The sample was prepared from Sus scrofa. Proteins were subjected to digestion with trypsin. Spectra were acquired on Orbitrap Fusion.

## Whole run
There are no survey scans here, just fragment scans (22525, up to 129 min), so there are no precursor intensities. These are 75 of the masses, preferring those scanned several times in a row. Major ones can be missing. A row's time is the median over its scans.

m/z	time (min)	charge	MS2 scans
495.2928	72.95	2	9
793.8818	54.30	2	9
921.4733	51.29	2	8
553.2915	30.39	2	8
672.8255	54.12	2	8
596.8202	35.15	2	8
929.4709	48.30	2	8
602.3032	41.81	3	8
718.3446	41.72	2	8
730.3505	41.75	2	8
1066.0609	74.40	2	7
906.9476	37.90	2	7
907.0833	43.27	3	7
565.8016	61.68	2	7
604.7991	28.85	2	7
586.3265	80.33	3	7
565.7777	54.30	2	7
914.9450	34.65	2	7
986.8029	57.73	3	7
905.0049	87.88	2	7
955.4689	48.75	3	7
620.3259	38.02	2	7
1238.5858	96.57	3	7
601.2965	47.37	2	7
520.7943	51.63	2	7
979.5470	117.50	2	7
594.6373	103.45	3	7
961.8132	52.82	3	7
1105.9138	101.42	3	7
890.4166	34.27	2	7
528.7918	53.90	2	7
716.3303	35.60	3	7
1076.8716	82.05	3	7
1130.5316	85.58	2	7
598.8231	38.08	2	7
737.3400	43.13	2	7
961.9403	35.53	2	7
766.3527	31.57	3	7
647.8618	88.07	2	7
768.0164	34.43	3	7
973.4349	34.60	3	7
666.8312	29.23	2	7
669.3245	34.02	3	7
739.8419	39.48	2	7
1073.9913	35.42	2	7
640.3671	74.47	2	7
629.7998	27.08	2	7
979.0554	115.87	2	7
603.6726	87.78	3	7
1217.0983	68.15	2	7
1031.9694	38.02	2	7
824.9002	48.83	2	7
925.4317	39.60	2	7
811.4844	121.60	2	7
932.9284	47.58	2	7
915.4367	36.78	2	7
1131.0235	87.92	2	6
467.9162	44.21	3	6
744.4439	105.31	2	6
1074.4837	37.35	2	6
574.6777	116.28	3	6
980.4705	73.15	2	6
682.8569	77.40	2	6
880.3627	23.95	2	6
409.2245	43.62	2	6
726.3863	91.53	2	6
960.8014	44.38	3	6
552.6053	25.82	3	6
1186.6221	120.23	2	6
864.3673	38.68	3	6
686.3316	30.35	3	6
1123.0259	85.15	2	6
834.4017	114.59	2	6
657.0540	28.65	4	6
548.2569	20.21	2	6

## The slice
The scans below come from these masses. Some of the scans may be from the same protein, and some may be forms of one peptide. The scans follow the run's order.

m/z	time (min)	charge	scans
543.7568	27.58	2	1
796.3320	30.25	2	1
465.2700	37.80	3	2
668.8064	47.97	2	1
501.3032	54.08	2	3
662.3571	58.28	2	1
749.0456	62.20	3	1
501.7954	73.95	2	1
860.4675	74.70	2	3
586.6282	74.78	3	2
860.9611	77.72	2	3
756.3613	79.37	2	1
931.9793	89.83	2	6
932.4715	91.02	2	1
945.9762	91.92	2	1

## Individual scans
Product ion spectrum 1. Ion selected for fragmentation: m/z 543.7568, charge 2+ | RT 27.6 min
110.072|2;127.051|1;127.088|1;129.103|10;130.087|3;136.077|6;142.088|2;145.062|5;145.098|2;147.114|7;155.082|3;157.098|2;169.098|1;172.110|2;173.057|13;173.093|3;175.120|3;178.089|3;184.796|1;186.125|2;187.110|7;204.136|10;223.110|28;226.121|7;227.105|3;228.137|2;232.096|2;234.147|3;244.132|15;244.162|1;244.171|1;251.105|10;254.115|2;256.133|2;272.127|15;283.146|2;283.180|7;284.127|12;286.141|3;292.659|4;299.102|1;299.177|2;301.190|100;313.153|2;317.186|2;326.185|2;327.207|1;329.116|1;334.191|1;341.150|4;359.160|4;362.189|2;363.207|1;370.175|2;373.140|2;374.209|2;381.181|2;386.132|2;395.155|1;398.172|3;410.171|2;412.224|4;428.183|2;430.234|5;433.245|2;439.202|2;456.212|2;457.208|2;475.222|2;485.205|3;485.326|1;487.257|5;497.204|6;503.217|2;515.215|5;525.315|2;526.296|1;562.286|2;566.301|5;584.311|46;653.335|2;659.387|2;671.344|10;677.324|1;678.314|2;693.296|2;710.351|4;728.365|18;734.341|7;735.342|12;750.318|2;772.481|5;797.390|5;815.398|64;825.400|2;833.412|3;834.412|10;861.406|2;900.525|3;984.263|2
Interpretation: DGVSGSPGEPGK (prob. 99%)
Assigned peaks: 127.088 internal PG-CO, 129.103 y1-H2O, 130.087 y1-NH3, 145.062 a2, 147.114 y1, 155.082 internal PG, 157.098 internal GV, 173.057 b2, 186.125 y2-H2O, 187.110 y2-NH3, 204.136 y2, 227.105 internal EP, 232.096 internal SGS, 244.132 a3, 254.115 b3-H2O, 272.127 b3, 283.180 y3-H2O, 284.127 internal PGE, 292.659 y6²⁺, 301.190 y3, 341.150 b4-H2O, 359.160 b4, 381.181 internal PGEP, 398.172 b5-H2O, 412.224 y4-H2O, 430.234 y4, 475.222 a6, 485.205 b6-H2O, 487.257 y5, 503.217 b6, 566.301 y6-H2O, 584.311 y6, 653.335 y7-H2O, 671.344 y7, 710.351 y8-H2O, 728.365 y8, 797.390 y9-H2O, 815.398 y9

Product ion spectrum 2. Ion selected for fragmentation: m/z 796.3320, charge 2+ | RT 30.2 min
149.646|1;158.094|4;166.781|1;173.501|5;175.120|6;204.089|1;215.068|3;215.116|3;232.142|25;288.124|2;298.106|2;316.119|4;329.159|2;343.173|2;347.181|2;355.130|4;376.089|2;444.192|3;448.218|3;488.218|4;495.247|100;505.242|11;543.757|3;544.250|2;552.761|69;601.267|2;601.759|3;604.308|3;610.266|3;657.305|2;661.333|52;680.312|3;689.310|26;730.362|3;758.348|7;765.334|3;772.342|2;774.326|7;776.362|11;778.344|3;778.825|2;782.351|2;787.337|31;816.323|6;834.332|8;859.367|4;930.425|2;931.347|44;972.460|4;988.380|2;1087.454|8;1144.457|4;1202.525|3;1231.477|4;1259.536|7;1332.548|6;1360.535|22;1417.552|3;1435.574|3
Interpretation: [+27.9949]-GETGDDGRDGVGSEGR (prob. 85%) or anything else (prob. 15%)
Assigned peaks: 158.094 y1-NH3, 175.120 y1, 215.068 b2, 215.116 y2-NH3, 232.142 y2, 288.124 a3, 298.106 b3-H2O, 316.119 b3, 329.159 internal DGR, 343.173 y3-H2O, 355.130 b4-H2O, 448.218 y4, 488.218 y5-NH3, 495.247 y10²⁺, 505.242 y5, 543.757 y11-H2O²⁺, 544.250 y11-NH3²⁺, 552.761 y11²⁺, 601.267 y12-H2O²⁺, 601.759 y12-NH3²⁺, 604.308 y6, 610.266 y12²⁺, 661.333 y7, 680.312 y14-H2O²⁺, 689.310 y14²⁺, 758.348 y8-H2O, 776.362 y8, 787.337 p-H2O²⁺, 816.323 b8, 931.347 b9, 972.460 y10-NH3, 988.380 b10, 1087.454 b11, 1144.457 b12, 1202.525 y12-NH3, 1231.477 b13, 1259.536 y13-NH3, 1332.548 a14, 1360.535 b14, 1417.552 b15

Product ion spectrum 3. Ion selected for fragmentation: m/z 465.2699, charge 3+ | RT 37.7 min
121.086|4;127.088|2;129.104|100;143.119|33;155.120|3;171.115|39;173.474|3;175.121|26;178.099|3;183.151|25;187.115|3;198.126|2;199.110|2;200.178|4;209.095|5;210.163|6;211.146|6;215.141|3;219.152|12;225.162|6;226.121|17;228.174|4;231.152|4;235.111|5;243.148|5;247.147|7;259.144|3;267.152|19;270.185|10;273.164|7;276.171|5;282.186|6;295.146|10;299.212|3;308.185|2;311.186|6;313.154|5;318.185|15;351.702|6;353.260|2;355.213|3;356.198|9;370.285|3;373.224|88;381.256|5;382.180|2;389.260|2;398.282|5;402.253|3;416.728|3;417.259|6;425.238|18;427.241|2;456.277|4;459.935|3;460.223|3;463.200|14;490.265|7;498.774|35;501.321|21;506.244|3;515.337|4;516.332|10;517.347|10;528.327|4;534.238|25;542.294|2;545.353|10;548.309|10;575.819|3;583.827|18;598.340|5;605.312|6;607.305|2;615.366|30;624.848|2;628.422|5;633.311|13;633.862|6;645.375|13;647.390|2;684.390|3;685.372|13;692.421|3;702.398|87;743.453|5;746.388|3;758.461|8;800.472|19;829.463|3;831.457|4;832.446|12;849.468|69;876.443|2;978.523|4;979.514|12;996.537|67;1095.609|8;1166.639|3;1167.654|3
Interpretation: KVAVFFSNKPTR (prob. 99%)
Assigned peaks: 143.119 internal VA-CO, 171.115 internal VA, 175.121 y1, 187.115 y3²⁺, 199.110 internal PT, 200.178 a2, 210.163 b2-H2O, 211.146 b2-NH3, 219.152 internal VF-CO, 228.174 b2, 235.111 internal FS, 243.148 internal NK, 247.147 internal VF, 259.144 y2-NH3, 267.152 internal FF-CO, 270.185 internal VAV, 276.171 y2, 282.186 b3-NH3, 295.146 internal FF, 299.212 b3, 308.185 y5²⁺, 318.185 internal AVF, 351.702 y6²⁺, 355.213 y3-H2O, 356.198 y3-NH3, 370.285 a4, 373.224 y3, 381.256 b4-NH3, 382.180 internal FFS, 398.282 b4, 416.728 y7-NH3²⁺, 425.238 y7²⁺, 490.265 y8-NH3²⁺, 498.774 y8²⁺, 501.321 y4, 528.327 b5-NH3, 545.353 b5, 548.309 y9²⁺, 583.827 y10²⁺, 598.340 y5-NH3, 615.366 y5, 624.848 y11-NH3²⁺, 684.390 y6-H2O, 685.372 y6-NH3, 692.421 b6, 702.398 y6, 831.457 y7-H2O, 832.446 y7-NH3, 849.468 y7, 978.523 y8-H2O, 979.514 y8-NH3, 996.537 y8, 1095.609 y9, 1166.639 y10

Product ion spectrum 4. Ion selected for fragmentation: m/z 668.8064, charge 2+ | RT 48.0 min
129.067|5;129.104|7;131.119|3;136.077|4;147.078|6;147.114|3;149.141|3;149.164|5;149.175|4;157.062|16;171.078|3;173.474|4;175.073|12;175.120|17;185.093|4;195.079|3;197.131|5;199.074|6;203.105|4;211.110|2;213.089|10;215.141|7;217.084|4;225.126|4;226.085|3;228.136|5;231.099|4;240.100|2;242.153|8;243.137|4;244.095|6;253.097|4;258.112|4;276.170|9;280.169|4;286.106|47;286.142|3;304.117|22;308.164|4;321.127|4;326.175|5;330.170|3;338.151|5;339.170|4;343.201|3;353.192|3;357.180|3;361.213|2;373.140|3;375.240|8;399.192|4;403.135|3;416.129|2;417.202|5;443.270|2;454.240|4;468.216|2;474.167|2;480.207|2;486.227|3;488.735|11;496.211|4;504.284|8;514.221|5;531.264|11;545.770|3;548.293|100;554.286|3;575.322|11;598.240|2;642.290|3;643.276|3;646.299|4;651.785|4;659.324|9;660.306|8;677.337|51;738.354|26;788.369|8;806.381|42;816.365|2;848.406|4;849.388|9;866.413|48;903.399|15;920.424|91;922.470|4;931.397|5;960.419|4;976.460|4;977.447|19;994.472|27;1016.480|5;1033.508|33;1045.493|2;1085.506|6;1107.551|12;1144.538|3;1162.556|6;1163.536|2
Interpretation: SSELNEEPLM[+31.9898]R (prob. 90%)
Assigned peaks: 147.078 a2, 157.062 b2-H2O, 175.073 b2, 175.120 y1, 199.074 internal SE-H2O, 215.141 internal EL-CO, 217.084 internal SE, 225.126 internal EL-H2O, 226.085 internal NE-H2O, 228.136 internal LN, 243.137 internal EL, 244.095 internal NE, 286.106 b3-H2O, 304.117 b3, 321.127 y2-NH3, 330.170 y5-H2O²⁺, 338.151 y2, 339.170 y5²⁺, 357.180 internal ELN, 373.140 internal NEE, 399.192 b4-H2O, 417.202 b4, 486.227 internal ELNE, 514.221 b5-NH3, 531.264 y4-NH3, 548.293 y4, 659.324 y5-H2O, 660.306 p-NH3²⁺, 677.337 y5, 788.369 y6-H2O, 806.381 y6, 903.399 y7-NH3, 920.424 y7, 1016.480 y8-NH3, 1033.508 y8, 1144.538 y9-H2O, 1162.556 y9

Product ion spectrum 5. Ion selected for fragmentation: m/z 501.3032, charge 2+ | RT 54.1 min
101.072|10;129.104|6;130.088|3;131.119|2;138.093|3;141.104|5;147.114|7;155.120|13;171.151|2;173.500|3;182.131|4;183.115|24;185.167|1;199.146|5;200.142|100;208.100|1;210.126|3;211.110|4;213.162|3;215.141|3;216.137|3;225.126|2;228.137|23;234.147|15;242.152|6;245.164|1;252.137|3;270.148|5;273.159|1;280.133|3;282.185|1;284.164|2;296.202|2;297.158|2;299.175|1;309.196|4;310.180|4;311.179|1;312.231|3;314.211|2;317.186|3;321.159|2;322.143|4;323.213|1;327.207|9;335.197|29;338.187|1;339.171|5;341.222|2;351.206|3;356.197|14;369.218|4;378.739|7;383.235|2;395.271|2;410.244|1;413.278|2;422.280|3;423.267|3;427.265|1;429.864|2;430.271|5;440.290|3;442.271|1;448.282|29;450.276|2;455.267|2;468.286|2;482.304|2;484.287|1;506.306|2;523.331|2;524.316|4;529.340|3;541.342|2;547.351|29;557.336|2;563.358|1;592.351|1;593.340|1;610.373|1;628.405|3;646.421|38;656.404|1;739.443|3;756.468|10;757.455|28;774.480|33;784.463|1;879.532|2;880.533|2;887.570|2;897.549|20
Interpretation: NLQVVLTSK (prob. 99%)
Assigned peaks: 101.072 imm Q, 129.104 y1-H2O, 130.088 y1-NH3, 147.114 y1, 171.151 internal VV-CO, 185.167 internal VL-CO, 199.146 internal VV, 200.142 a2, 210.126 b2-H2O, 211.110 b2-NH3, 213.162 internal VL, 215.141 internal LT, 216.137 y2-H2O, 228.137 b2, 234.147 y2, 242.152 internal LQ, 296.202 internal VLT-H2O, 312.231 internal VVL, 314.211 internal VLT, 317.186 y3-H2O, 327.207 internal QVV, 335.197 y3, 338.187 b3-H2O, 339.171 b3-NH3, 341.222 internal LQV, 356.197 b3, 378.739 y7-H2O²⁺, 413.278 internal VVLT, 430.271 y4-H2O, 440.290 internal LQVV, 448.282 y4, 455.267 b4, 529.340 y5-H2O, 547.351 y5, 628.405 y6-H2O, 646.421 y6, 756.468 y7-H2O, 757.455 y7-NH3, 774.480 y7, 887.570 y8

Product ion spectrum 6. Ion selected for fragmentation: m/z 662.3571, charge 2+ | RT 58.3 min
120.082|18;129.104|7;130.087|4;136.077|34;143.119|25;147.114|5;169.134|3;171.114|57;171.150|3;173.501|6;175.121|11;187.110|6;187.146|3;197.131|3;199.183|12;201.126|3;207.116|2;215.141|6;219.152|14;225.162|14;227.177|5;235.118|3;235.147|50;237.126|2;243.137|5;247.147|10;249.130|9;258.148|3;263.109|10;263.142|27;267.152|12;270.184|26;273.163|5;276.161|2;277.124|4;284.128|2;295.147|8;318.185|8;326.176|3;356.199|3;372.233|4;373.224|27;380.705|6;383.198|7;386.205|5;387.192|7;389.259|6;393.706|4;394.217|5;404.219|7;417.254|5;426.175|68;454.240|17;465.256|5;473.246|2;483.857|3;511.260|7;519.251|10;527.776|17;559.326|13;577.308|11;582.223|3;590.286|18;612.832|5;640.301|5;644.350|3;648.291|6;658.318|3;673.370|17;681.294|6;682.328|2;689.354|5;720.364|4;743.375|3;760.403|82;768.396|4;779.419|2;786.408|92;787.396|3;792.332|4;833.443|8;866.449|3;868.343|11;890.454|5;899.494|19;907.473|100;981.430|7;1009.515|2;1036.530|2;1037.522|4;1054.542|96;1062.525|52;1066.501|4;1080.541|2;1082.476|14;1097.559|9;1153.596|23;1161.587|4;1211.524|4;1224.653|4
Interpretation: VAVFFSNK[+58.0055]PTR (prob. 75%) or anything else (prob. 25%)
Assigned peaks: 120.082 imm F, 143.119 a2, 171.114 b2, 175.121 y1, 219.152 internal VF-CO, 247.147 internal VF, 267.152 internal FF-CO, 270.184 b3, 295.147 internal FF, 318.185 internal AVF, 356.199 y3-NH3, 373.224 y3, 380.705 y6²⁺, 389.259 a4, 394.217 internal VFF, 417.254 b4, 454.240 y7²⁺, 465.256 internal AVFF, 527.776 y8²⁺, 559.326 y4, 577.308 y9²⁺, 612.832 y10²⁺, 673.370 y5, 743.375 y6-NH3, 760.403 y6, 890.454 y7-NH3, 907.473 y7, 1036.530 y8-H2O, 1037.522 y8-NH3, 1054.542 y8, 1224.653 y10

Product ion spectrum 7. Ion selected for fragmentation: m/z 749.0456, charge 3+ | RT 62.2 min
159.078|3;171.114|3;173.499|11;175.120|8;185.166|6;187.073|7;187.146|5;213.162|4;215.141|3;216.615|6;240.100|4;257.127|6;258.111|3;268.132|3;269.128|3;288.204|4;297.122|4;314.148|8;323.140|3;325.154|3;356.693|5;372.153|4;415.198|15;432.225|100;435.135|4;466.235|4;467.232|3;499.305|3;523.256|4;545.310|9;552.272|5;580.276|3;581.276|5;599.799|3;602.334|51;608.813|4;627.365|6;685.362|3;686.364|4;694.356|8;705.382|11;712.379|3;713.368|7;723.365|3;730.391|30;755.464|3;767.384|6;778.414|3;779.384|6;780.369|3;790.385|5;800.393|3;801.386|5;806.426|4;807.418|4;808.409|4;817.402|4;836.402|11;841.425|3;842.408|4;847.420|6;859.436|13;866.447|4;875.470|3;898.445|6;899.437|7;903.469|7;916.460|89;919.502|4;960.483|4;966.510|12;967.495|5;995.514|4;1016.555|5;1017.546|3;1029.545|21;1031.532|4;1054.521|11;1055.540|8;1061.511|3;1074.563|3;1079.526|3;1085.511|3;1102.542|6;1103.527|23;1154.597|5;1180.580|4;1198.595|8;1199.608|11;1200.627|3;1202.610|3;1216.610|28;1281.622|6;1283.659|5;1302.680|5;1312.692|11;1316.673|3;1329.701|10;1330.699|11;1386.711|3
Interpretation: GAQGPP[+15.9949]GPTGPP[+15.9949]GLIGEQGIP[+15.9949]GSR (prob. 70%) or anything else (prob. 30%)
Assigned peaks: 159.078 internal TG, 171.114 internal GL, 175.120 y1, 187.073 internal GE, 216.615 y4²⁺, 240.100 b3-NH3, 257.127 b3, 258.111 internal EQ, 268.132 internal GPP[+15.9949], 297.122 b4-NH3, 314.148 b4, 325.154 internal GPP[+15.9949]G, 356.693 y7-H2O²⁺, 372.153 internal GEQG, 415.198 y4-NH3, 432.225 y4, 466.235 internal PP[+15.9949]GPT, 523.256 internal PP[+15.9949]GPTG, 545.310 y5, 581.276 b7, 602.334 y6, 705.382 y14²⁺, 712.379 y7-H2O, 713.368 y7-NH3, 730.391 y7, 779.384 b9, 808.409 a10, 836.402 b10, 841.425 y8-H2O, 842.408 y8-NH3, 859.436 y8, 898.445 y9-H2O, 899.437 y9-NH3, 916.460 y9, 966.510 y20²⁺, 1029.545 y10, 1085.511 b13-H2O, 1103.527 b13, 1198.595 b14-H2O, 1199.608 b14-H2O+i, 1216.610 b14, 1312.692 y13, 1329.701 b15, 1330.699 b15+i, 1386.711 b16

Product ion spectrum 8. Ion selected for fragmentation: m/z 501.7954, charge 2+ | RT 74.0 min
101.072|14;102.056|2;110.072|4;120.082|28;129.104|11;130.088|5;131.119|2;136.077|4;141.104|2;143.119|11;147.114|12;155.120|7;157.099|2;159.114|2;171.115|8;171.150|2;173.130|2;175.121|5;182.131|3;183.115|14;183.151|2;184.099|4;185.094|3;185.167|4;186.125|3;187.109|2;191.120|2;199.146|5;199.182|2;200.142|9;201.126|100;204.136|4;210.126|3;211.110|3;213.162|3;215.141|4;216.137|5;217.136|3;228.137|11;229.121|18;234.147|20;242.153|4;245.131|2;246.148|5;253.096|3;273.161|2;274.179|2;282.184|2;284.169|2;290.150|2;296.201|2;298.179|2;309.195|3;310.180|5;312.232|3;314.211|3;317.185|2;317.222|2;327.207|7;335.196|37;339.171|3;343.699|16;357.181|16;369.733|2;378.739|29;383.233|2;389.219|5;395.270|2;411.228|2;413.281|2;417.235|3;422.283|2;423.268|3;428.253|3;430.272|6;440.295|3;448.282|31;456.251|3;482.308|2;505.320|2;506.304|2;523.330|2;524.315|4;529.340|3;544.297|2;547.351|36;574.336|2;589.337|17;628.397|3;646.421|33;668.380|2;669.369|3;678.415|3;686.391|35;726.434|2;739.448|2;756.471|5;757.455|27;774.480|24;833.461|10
Relative to scan 5, this peptide measures about 0.98 Da heavier. The peaks in common include that scan's y1, y2, y3, y4, y5, y6 and y7. Moved by the same mass: that scan's b2 to 229.121, b3 to 357.181, b4 to 456.251.
Interpretation: N[+0.9840]LQVVLTSK (prob. 99%)
Assigned peaks: 101.072 imm Q, 129.104 y1-H2O, 130.088 y1-NH3, 147.114 y1, 171.150 internal VV-CO, 185.167 internal VL-CO, 199.146 internal VV, 200.142 internal QV-CO, 201.126 a2, 211.110 b2-H2O, 213.162 internal VL, 215.141 internal LT, 216.137 y2-H2O, 228.137 internal QV, 229.121 b2, 234.147 y2, 242.153 internal LQ, 274.179 y5²⁺, 296.201 internal VLT-H2O, 312.232 internal VVL, 314.211 internal VLT, 317.185 y3-H2O, 327.207 internal QVV, 335.196 y3, 339.171 b3-H2O, 357.181 b3, 378.739 y7-H2O²⁺, 413.281 internal VVLT, 428.253 a4, 430.272 y4-H2O, 440.295 internal LQVV, 448.282 y4, 456.251 b4, 529.340 y5-H2O, 547.351 y5, 646.421 y6, 756.471 y7-H2O, 757.455 y7-NH3, 774.480 y7

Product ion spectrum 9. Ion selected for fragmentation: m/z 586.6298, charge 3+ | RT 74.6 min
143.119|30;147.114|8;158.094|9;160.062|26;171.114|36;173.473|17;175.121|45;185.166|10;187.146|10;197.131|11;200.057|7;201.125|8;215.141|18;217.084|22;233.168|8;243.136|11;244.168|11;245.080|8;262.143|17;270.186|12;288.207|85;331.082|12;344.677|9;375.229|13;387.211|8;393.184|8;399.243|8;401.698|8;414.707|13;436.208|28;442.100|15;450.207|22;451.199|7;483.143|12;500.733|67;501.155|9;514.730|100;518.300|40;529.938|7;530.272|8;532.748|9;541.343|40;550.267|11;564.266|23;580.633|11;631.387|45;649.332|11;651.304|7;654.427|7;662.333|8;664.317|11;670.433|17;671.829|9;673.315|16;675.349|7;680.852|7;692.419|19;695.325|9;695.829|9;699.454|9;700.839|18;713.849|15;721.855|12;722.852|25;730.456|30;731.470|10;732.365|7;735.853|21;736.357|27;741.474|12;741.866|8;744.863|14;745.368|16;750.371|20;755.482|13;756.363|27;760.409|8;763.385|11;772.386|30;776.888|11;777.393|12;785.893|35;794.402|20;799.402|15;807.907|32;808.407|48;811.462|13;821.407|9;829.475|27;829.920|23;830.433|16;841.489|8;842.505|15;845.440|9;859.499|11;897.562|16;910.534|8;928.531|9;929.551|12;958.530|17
Interpretation: VAVVTYNNEVITEIR with a calcium ion in place of two protons (+37.947 Da) (unlocalised) (prob. 90%)
Assigned peaks: 143.119 a2, 158.094 y1-NH3, 171.114 b2, 175.121 y1, 270.186 b3, 288.207 y2, 399.243 y3-H2O, 518.300 y4, 529.938 y13³⁺, 530.272 y13³⁺+i, 580.633 p-H2O³⁺, 631.387 y5, 695.325 y11²⁺, 695.829 y11²⁺+i, 730.456 y6, 735.853 y12-H2O²⁺, 736.357 y12-NH3²⁺, 744.863 y12²⁺, 745.368 y12²⁺+i, 785.893 y13-NH3²⁺, 794.402 y13²⁺, 821.407 y14-NH3²⁺, 829.920 y14²⁺

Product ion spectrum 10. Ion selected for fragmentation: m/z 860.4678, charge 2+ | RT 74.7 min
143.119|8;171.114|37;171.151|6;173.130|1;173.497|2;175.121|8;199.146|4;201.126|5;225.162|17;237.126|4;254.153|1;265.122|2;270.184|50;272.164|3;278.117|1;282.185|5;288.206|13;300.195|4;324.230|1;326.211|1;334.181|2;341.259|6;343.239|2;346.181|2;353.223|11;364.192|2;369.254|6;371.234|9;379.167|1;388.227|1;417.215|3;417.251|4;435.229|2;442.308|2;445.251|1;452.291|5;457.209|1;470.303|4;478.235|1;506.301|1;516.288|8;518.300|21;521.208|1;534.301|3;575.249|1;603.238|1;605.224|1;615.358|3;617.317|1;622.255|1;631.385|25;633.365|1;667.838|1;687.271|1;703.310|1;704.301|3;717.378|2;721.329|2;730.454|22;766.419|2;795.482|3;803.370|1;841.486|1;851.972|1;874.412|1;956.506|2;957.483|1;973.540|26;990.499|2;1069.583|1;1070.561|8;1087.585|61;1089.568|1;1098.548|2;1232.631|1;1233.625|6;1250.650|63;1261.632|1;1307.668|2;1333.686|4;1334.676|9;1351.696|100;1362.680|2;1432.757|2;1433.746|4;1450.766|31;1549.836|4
Compared with scan 9, the neutral mass is about 37.95 Da lighter. Recurring here: scan 9's b2, b3, y1, y2, y4, y5 and y6.
Interpretation: VAVVTYNNEVITEIR (prob. 99%)
Assigned peaks: 143.119 a2, 171.114 b2, 171.151 internal VV-CO, 173.130 internal VT-CO, 175.121 y1, 199.146 internal VV, 201.126 internal VT, 237.126 internal TY-CO, 265.122 internal TY, 270.184 b3, 278.117 internal YN, 282.185 internal VVT-H2O, 288.206 y2, 300.195 internal VVT, 341.259 a4, 346.181 internal VTY-H2O, 364.192 internal VTY, 369.254 b4, 371.234 internal AVVT, 379.167 internal TYN, 417.251 y3, 442.308 a5, 452.291 b5-H2O, 457.209 internal NNEV, 470.303 b5, 478.235 internal VTYN, 518.300 y4, 521.208 internal YNNE, 615.358 b6-H2O, 617.317 y10-NH3²⁺, 631.385 y5, 633.365 b6, 667.838 y11-NH3²⁺, 717.378 y12-NH3²⁺, 730.454 y6, 766.419 y13-H2O²⁺, 841.486 y7-H2O, 956.506 y8-NH3, 973.540 y8, 990.499 b9, 1069.583 y9-H2O, 1070.561 y9-NH3, 1087.585 y9, 1089.568 b10, 1232.631 y10-H2O, 1233.625 y10-NH3, 1250.650 y10, 1333.686 y11-H2O, 1334.676 y11-NH3, 1351.696 y11, 1432.757 b13, 1433.746 y12-NH3, 1450.766 y12, 1549.836 y13

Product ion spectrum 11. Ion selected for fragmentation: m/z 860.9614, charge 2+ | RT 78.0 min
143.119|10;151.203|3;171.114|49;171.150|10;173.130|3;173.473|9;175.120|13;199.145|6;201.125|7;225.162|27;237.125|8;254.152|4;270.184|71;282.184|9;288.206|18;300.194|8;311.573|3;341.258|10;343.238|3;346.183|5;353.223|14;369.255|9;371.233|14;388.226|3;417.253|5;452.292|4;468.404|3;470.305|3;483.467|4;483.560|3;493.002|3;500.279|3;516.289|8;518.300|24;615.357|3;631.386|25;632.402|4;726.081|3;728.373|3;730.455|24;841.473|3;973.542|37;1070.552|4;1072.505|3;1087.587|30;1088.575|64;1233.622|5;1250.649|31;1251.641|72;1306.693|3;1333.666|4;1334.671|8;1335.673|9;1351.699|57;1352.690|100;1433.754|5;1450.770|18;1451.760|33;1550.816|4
Against scan 10, the neutral mass is about 0.99 Da heavier. Recurring here: that scan's b5, y1, y2, y3, y4, y5, y6 and y8. Shifted by that mass: that scan's y9 to 1088.575, y10 to 1251.641, y11 to 1352.690, y12 to 1451.760, y13 to 1550.816.
Interpretation: VAVVTYN[+0.9840]NEVITEIR (prob. 98%)
Assigned peaks: 143.119 a2, 171.114 b2, 171.150 internal VV-CO, 173.130 internal VT-CO, 175.120 y1, 199.145 internal VV, 201.125 internal VT, 270.184 b3, 282.184 internal VVT-H2O, 288.206 y2, 300.194 internal VVT, 341.258 a4, 369.255 b4, 371.233 internal AVVT, 417.253 y3, 452.292 b5-H2O, 470.305 b5, 518.300 y4, 615.357 b6-H2O, 631.386 y5, 730.455 y6, 973.542 y8, 1070.552 y9-H2O, 1088.575 y9, 1233.622 y10-H2O, 1251.641 y10, 1334.671 y11-H2O, 1335.673 y11-NH3, 1352.690 y11, 1433.754 y12-H2O, 1451.760 y12, 1550.816 y13

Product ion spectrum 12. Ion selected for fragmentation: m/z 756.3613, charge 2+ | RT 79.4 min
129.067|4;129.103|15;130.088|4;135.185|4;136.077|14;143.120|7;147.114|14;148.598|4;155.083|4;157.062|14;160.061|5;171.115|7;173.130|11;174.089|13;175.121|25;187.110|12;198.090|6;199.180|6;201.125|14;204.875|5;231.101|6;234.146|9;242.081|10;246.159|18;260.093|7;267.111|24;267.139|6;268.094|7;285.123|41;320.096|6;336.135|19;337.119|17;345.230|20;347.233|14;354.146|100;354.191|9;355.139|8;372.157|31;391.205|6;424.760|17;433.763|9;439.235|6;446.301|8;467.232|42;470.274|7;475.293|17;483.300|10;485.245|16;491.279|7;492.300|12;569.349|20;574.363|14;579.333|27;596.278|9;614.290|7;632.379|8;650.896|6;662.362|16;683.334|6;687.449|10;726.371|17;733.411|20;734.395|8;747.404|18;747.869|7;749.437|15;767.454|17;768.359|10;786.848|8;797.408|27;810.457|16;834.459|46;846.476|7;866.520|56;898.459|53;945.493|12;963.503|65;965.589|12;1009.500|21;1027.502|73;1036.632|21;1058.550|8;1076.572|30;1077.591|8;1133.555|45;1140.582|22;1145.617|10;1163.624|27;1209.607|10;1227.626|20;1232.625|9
Interpretation: [+27.9949]-QQSLETAM[+15.9949]SFVAR (prob. 90%)
Assigned peaks: 129.067 a1, 143.120 internal VA-CO, 157.062 b1, 171.115 internal VA, 173.130 internal SL-CO, 175.121 y1, 201.125 internal SL, 231.101 internal ET, 246.159 y2, 267.111 b2-H2O, 268.094 b2-NH3, 285.123 b2, 345.230 y3, 354.146 b3-H2O, 372.157 b3, 467.232 b4-H2O, 485.245 b4, 492.300 y4, 579.333 y5, 596.278 b5-H2O, 614.290 b5, 726.371 y6, 733.411 y7-CH4SO, 768.359 b7-H2O, 797.408 y7, 834.459 y8-CH4SO, 898.459 y8, 963.503 y9-CH4SO, 1009.500 y9-H2O, 1027.502 y9, 1140.582 y10, 1163.624 y11-CH4SO, 1209.607 y11-H2O, 1227.626 y11

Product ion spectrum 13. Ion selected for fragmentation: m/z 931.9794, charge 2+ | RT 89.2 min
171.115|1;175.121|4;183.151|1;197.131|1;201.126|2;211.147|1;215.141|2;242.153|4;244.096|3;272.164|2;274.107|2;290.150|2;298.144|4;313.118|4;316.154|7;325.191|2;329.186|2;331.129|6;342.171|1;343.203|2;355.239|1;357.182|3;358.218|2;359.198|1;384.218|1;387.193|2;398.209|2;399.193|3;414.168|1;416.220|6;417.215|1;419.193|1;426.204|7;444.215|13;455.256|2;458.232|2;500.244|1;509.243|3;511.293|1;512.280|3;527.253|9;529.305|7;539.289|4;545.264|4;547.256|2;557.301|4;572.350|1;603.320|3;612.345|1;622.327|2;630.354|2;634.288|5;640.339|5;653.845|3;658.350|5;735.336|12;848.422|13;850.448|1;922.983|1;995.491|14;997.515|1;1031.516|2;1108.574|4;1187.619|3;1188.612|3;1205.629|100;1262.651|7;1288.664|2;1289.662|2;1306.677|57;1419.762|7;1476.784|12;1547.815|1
Interpretation: LSDAGITPLFLTSQEDR (prob. 99%)
Assigned peaks: 171.115 internal GI, 175.121 y1, 183.151 internal PL-CO, 197.131 internal IT-H2O, 201.126 b2, 211.147 internal PL, 215.141 internal IT, 242.153 internal AGI, 244.096 internal DAG, 272.164 internal GIT, 274.107 internal SDA, 290.150 y2, 298.144 b3-H2O, 316.154 b3, 331.129 internal SDAG, 343.203 internal AGIT, 357.182 internal DAGI, 358.218 internal PLF, 359.198 a4, 387.193 b4, 416.220 a5, 419.193 y3, 426.204 b5-H2O, 444.215 b5, 529.305 a6, 539.289 b6-H2O, 547.256 y4, 557.301 b6, 572.350 internal PLFLT, 603.320 y10²⁺, 630.354 a7, 634.288 y5, 640.339 b7-H2O, 653.845 y11²⁺, 658.350 b7, 735.336 y6, 848.422 y7, 922.983 p-H2O²⁺, 995.491 y8, 1108.574 y9, 1187.619 y10-H2O, 1188.612 y10-NH3, 1205.629 y10, 1288.664 y11-H2O, 1289.662 y11-NH3, 1306.677 y11, 1419.762 y12, 1476.784 y13, 1547.815 y14

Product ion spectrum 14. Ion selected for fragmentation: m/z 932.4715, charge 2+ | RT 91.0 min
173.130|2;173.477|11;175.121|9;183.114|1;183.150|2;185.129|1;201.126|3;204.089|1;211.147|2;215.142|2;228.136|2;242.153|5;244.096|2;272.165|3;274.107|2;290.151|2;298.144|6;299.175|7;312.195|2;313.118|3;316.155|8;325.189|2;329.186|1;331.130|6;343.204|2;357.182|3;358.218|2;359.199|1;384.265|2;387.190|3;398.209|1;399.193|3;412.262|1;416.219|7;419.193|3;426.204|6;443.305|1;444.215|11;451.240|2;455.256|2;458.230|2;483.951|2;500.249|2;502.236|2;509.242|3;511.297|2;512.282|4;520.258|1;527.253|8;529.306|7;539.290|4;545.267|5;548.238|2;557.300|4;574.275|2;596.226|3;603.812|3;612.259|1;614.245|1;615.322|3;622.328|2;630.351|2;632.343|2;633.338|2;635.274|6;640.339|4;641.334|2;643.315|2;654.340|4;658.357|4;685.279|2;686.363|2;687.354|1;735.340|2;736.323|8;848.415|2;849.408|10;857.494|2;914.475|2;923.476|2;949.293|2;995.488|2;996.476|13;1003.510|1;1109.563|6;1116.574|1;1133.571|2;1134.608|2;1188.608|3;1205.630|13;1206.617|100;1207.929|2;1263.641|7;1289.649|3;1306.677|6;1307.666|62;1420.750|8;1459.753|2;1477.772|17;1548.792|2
Compared with scan 13, the neutral mass is about 0.98 Da heavier. The peaks in common include that scan's b2, b3, b4, b5, b6, y1, y2 and y3. Moved by the same mass: that scan's y4 to 548.238, y5 to 635.274, y6 to 736.323, y7 to 849.408, y8 to 996.476.
Interpretation: LSDAGITPLFLTSQ[+0.9840]EDR (prob. 99%)
Assigned peaks: 173.130 a2, 175.121 y1, 183.114 b2-H2O, 183.150 internal PL-CO, 201.126 b2, 211.147 internal PL, 215.142 internal IT, 242.153 internal AGI, 244.096 internal DAG, 272.165 internal GIT, 274.107 internal SDA, 290.151 y2, 298.144 b3-H2O, 312.195 internal ITP, 316.155 b3, 331.130 internal SDAG, 343.204 internal AGIT, 357.182 internal DAGI, 358.218 internal PLF, 359.199 a4, 387.190 b4, 416.219 a5, 419.193 y3, 426.204 b5-H2O, 444.215 b5, 529.306 a6, 539.290 b6-H2O, 548.238 y4, 557.300 b6, 603.812 y10²⁺, 635.274 y5, 640.339 b7-H2O, 654.340 y11²⁺, 736.323 y6, 849.408 y7, 923.476 p-H2O²⁺, 996.476 y8, 1109.563 y9, 1188.608 y10-H2O, 1206.617 y10, 1289.649 y11-H2O, 1307.666 y11, 1420.750 y12, 1459.753 y13-H2O, 1477.772 y13

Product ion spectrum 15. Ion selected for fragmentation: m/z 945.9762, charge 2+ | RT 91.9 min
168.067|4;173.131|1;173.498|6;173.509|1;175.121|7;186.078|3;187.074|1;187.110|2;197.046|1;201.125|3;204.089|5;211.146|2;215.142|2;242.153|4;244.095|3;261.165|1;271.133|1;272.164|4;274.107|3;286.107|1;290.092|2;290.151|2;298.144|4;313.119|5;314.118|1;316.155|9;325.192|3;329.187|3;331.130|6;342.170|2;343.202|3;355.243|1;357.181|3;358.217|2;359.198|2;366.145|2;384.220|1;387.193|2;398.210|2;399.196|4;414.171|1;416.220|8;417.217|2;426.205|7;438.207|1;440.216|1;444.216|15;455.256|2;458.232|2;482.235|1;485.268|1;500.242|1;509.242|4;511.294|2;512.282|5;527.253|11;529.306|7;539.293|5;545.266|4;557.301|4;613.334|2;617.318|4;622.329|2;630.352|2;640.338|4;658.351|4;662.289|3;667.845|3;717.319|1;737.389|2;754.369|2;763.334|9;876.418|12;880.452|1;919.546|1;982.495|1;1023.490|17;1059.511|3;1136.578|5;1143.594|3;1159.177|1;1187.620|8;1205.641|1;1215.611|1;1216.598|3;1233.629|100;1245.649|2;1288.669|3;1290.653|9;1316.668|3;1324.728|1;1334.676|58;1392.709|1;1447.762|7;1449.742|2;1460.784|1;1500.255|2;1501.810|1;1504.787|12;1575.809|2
Against scan 13, this peptide measures about 27.99 Da heavier. Recurring here: scan 13's b2, b3, b4, b5, b6, b7, y1 and y2. Shifted by that mass: scan 13's y5 to 662.289, y6 to 763.334, y7 to 876.418, y8 to 1023.490, y9 to 1136.578.
Interpretation: LSDAGITPLFLTS[+27.9949]QEDR (prob. 85%) or anything else (prob. 15%)
Assigned peaks: 173.131 a2, 175.121 y1, 187.074 internal DA, 201.125 b2, 211.146 internal PL, 215.142 internal IT, 242.153 internal AGI, 244.095 internal S[+27.9949]Q, 261.165 internal LF, 272.164 internal GIT, 274.107 internal SDA, 290.151 y2, 298.144 b3-H2O, 316.155 b3, 331.130 internal SDAG, 343.202 internal AGIT, 357.181 internal DAGI, 358.217 internal PLF, 359.198 a4, 387.193 b4, 416.220 a5, 426.205 b5-H2O, 444.216 b5, 458.232 internal LTS[+27.9949]Q, 529.306 a6, 539.293 b6-H2O, 557.301 b6, 617.318 y10²⁺, 630.352 a7, 640.338 b7-H2O, 658.351 b7, 662.289 y5, 667.845 y11²⁺, 737.389 b8-H2O, 763.334 y6, 876.418 y7, 1023.490 y8, 1136.578 y9, 1215.611 y10-H2O, 1216.598 y10-NH3, 1233.629 y10, 1316.668 y11-H2O, 1334.676 y11, 1447.762 y12, 1504.787 y13, 1575.809 y14

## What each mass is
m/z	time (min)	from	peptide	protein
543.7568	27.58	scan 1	DGVSGSPGEPGK	COL6A3
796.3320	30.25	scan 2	[+27.9949]-GETGDDGRDGVGSEGR	COL6A3
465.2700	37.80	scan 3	KVAVFFSNKPTR	COL6A3
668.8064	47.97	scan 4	SSELNEEPLM[+31.9898]R	COL6A3
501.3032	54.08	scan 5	NLQVVLTSK	COL6A3
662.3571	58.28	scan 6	VAVFFSNK[+58.0055]PTR (uncertain)	COL6A3, if the peptide is right
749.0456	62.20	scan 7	GAQGPP[+15.9949]GPTGPP[+15.9949]GLIGEQGIP[+15.9949]GSR (uncertain)	COL6A3, if the peptide is right
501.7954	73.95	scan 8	N[+0.9840]LQVVLTSK	COL6A3
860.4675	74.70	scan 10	VAVVTYNNEVITEIR	COL6A3
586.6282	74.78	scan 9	VAVVTYNNEVITEIR with a calcium ion in place of two protons (+37.947 Da) (unlocalised)	COL6A3
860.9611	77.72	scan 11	VAVVTYN[+0.9840]NEVITEIR	COL6A3
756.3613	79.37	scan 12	[+27.9949]-QQSLETAM[+15.9949]SFVAR	COL6A3
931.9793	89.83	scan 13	LSDAGITPLFLTSQEDR	COL6A3
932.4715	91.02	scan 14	LSDAGITPLFLTSQ[+0.9840]EDR	COL6A3
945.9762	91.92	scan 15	LSDAGITPLFLTS[+27.9949]QEDR	COL6A3

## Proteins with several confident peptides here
- Scans 1, 2, 3, 4, 5, 8, 9, 10, 11, 12, 13, 14 and 15: 8 peptides of Collagen alpha-3(VI) chain (COL6A3, A0A8D1N6W3). These scans cover residues 1978-1989, 2084-2099, 2238-2252, 2268-2289, 2303-2314, 2326-2342 and 2594-2604 of its 2917 residues. Scans 6 and 7 may belong here too.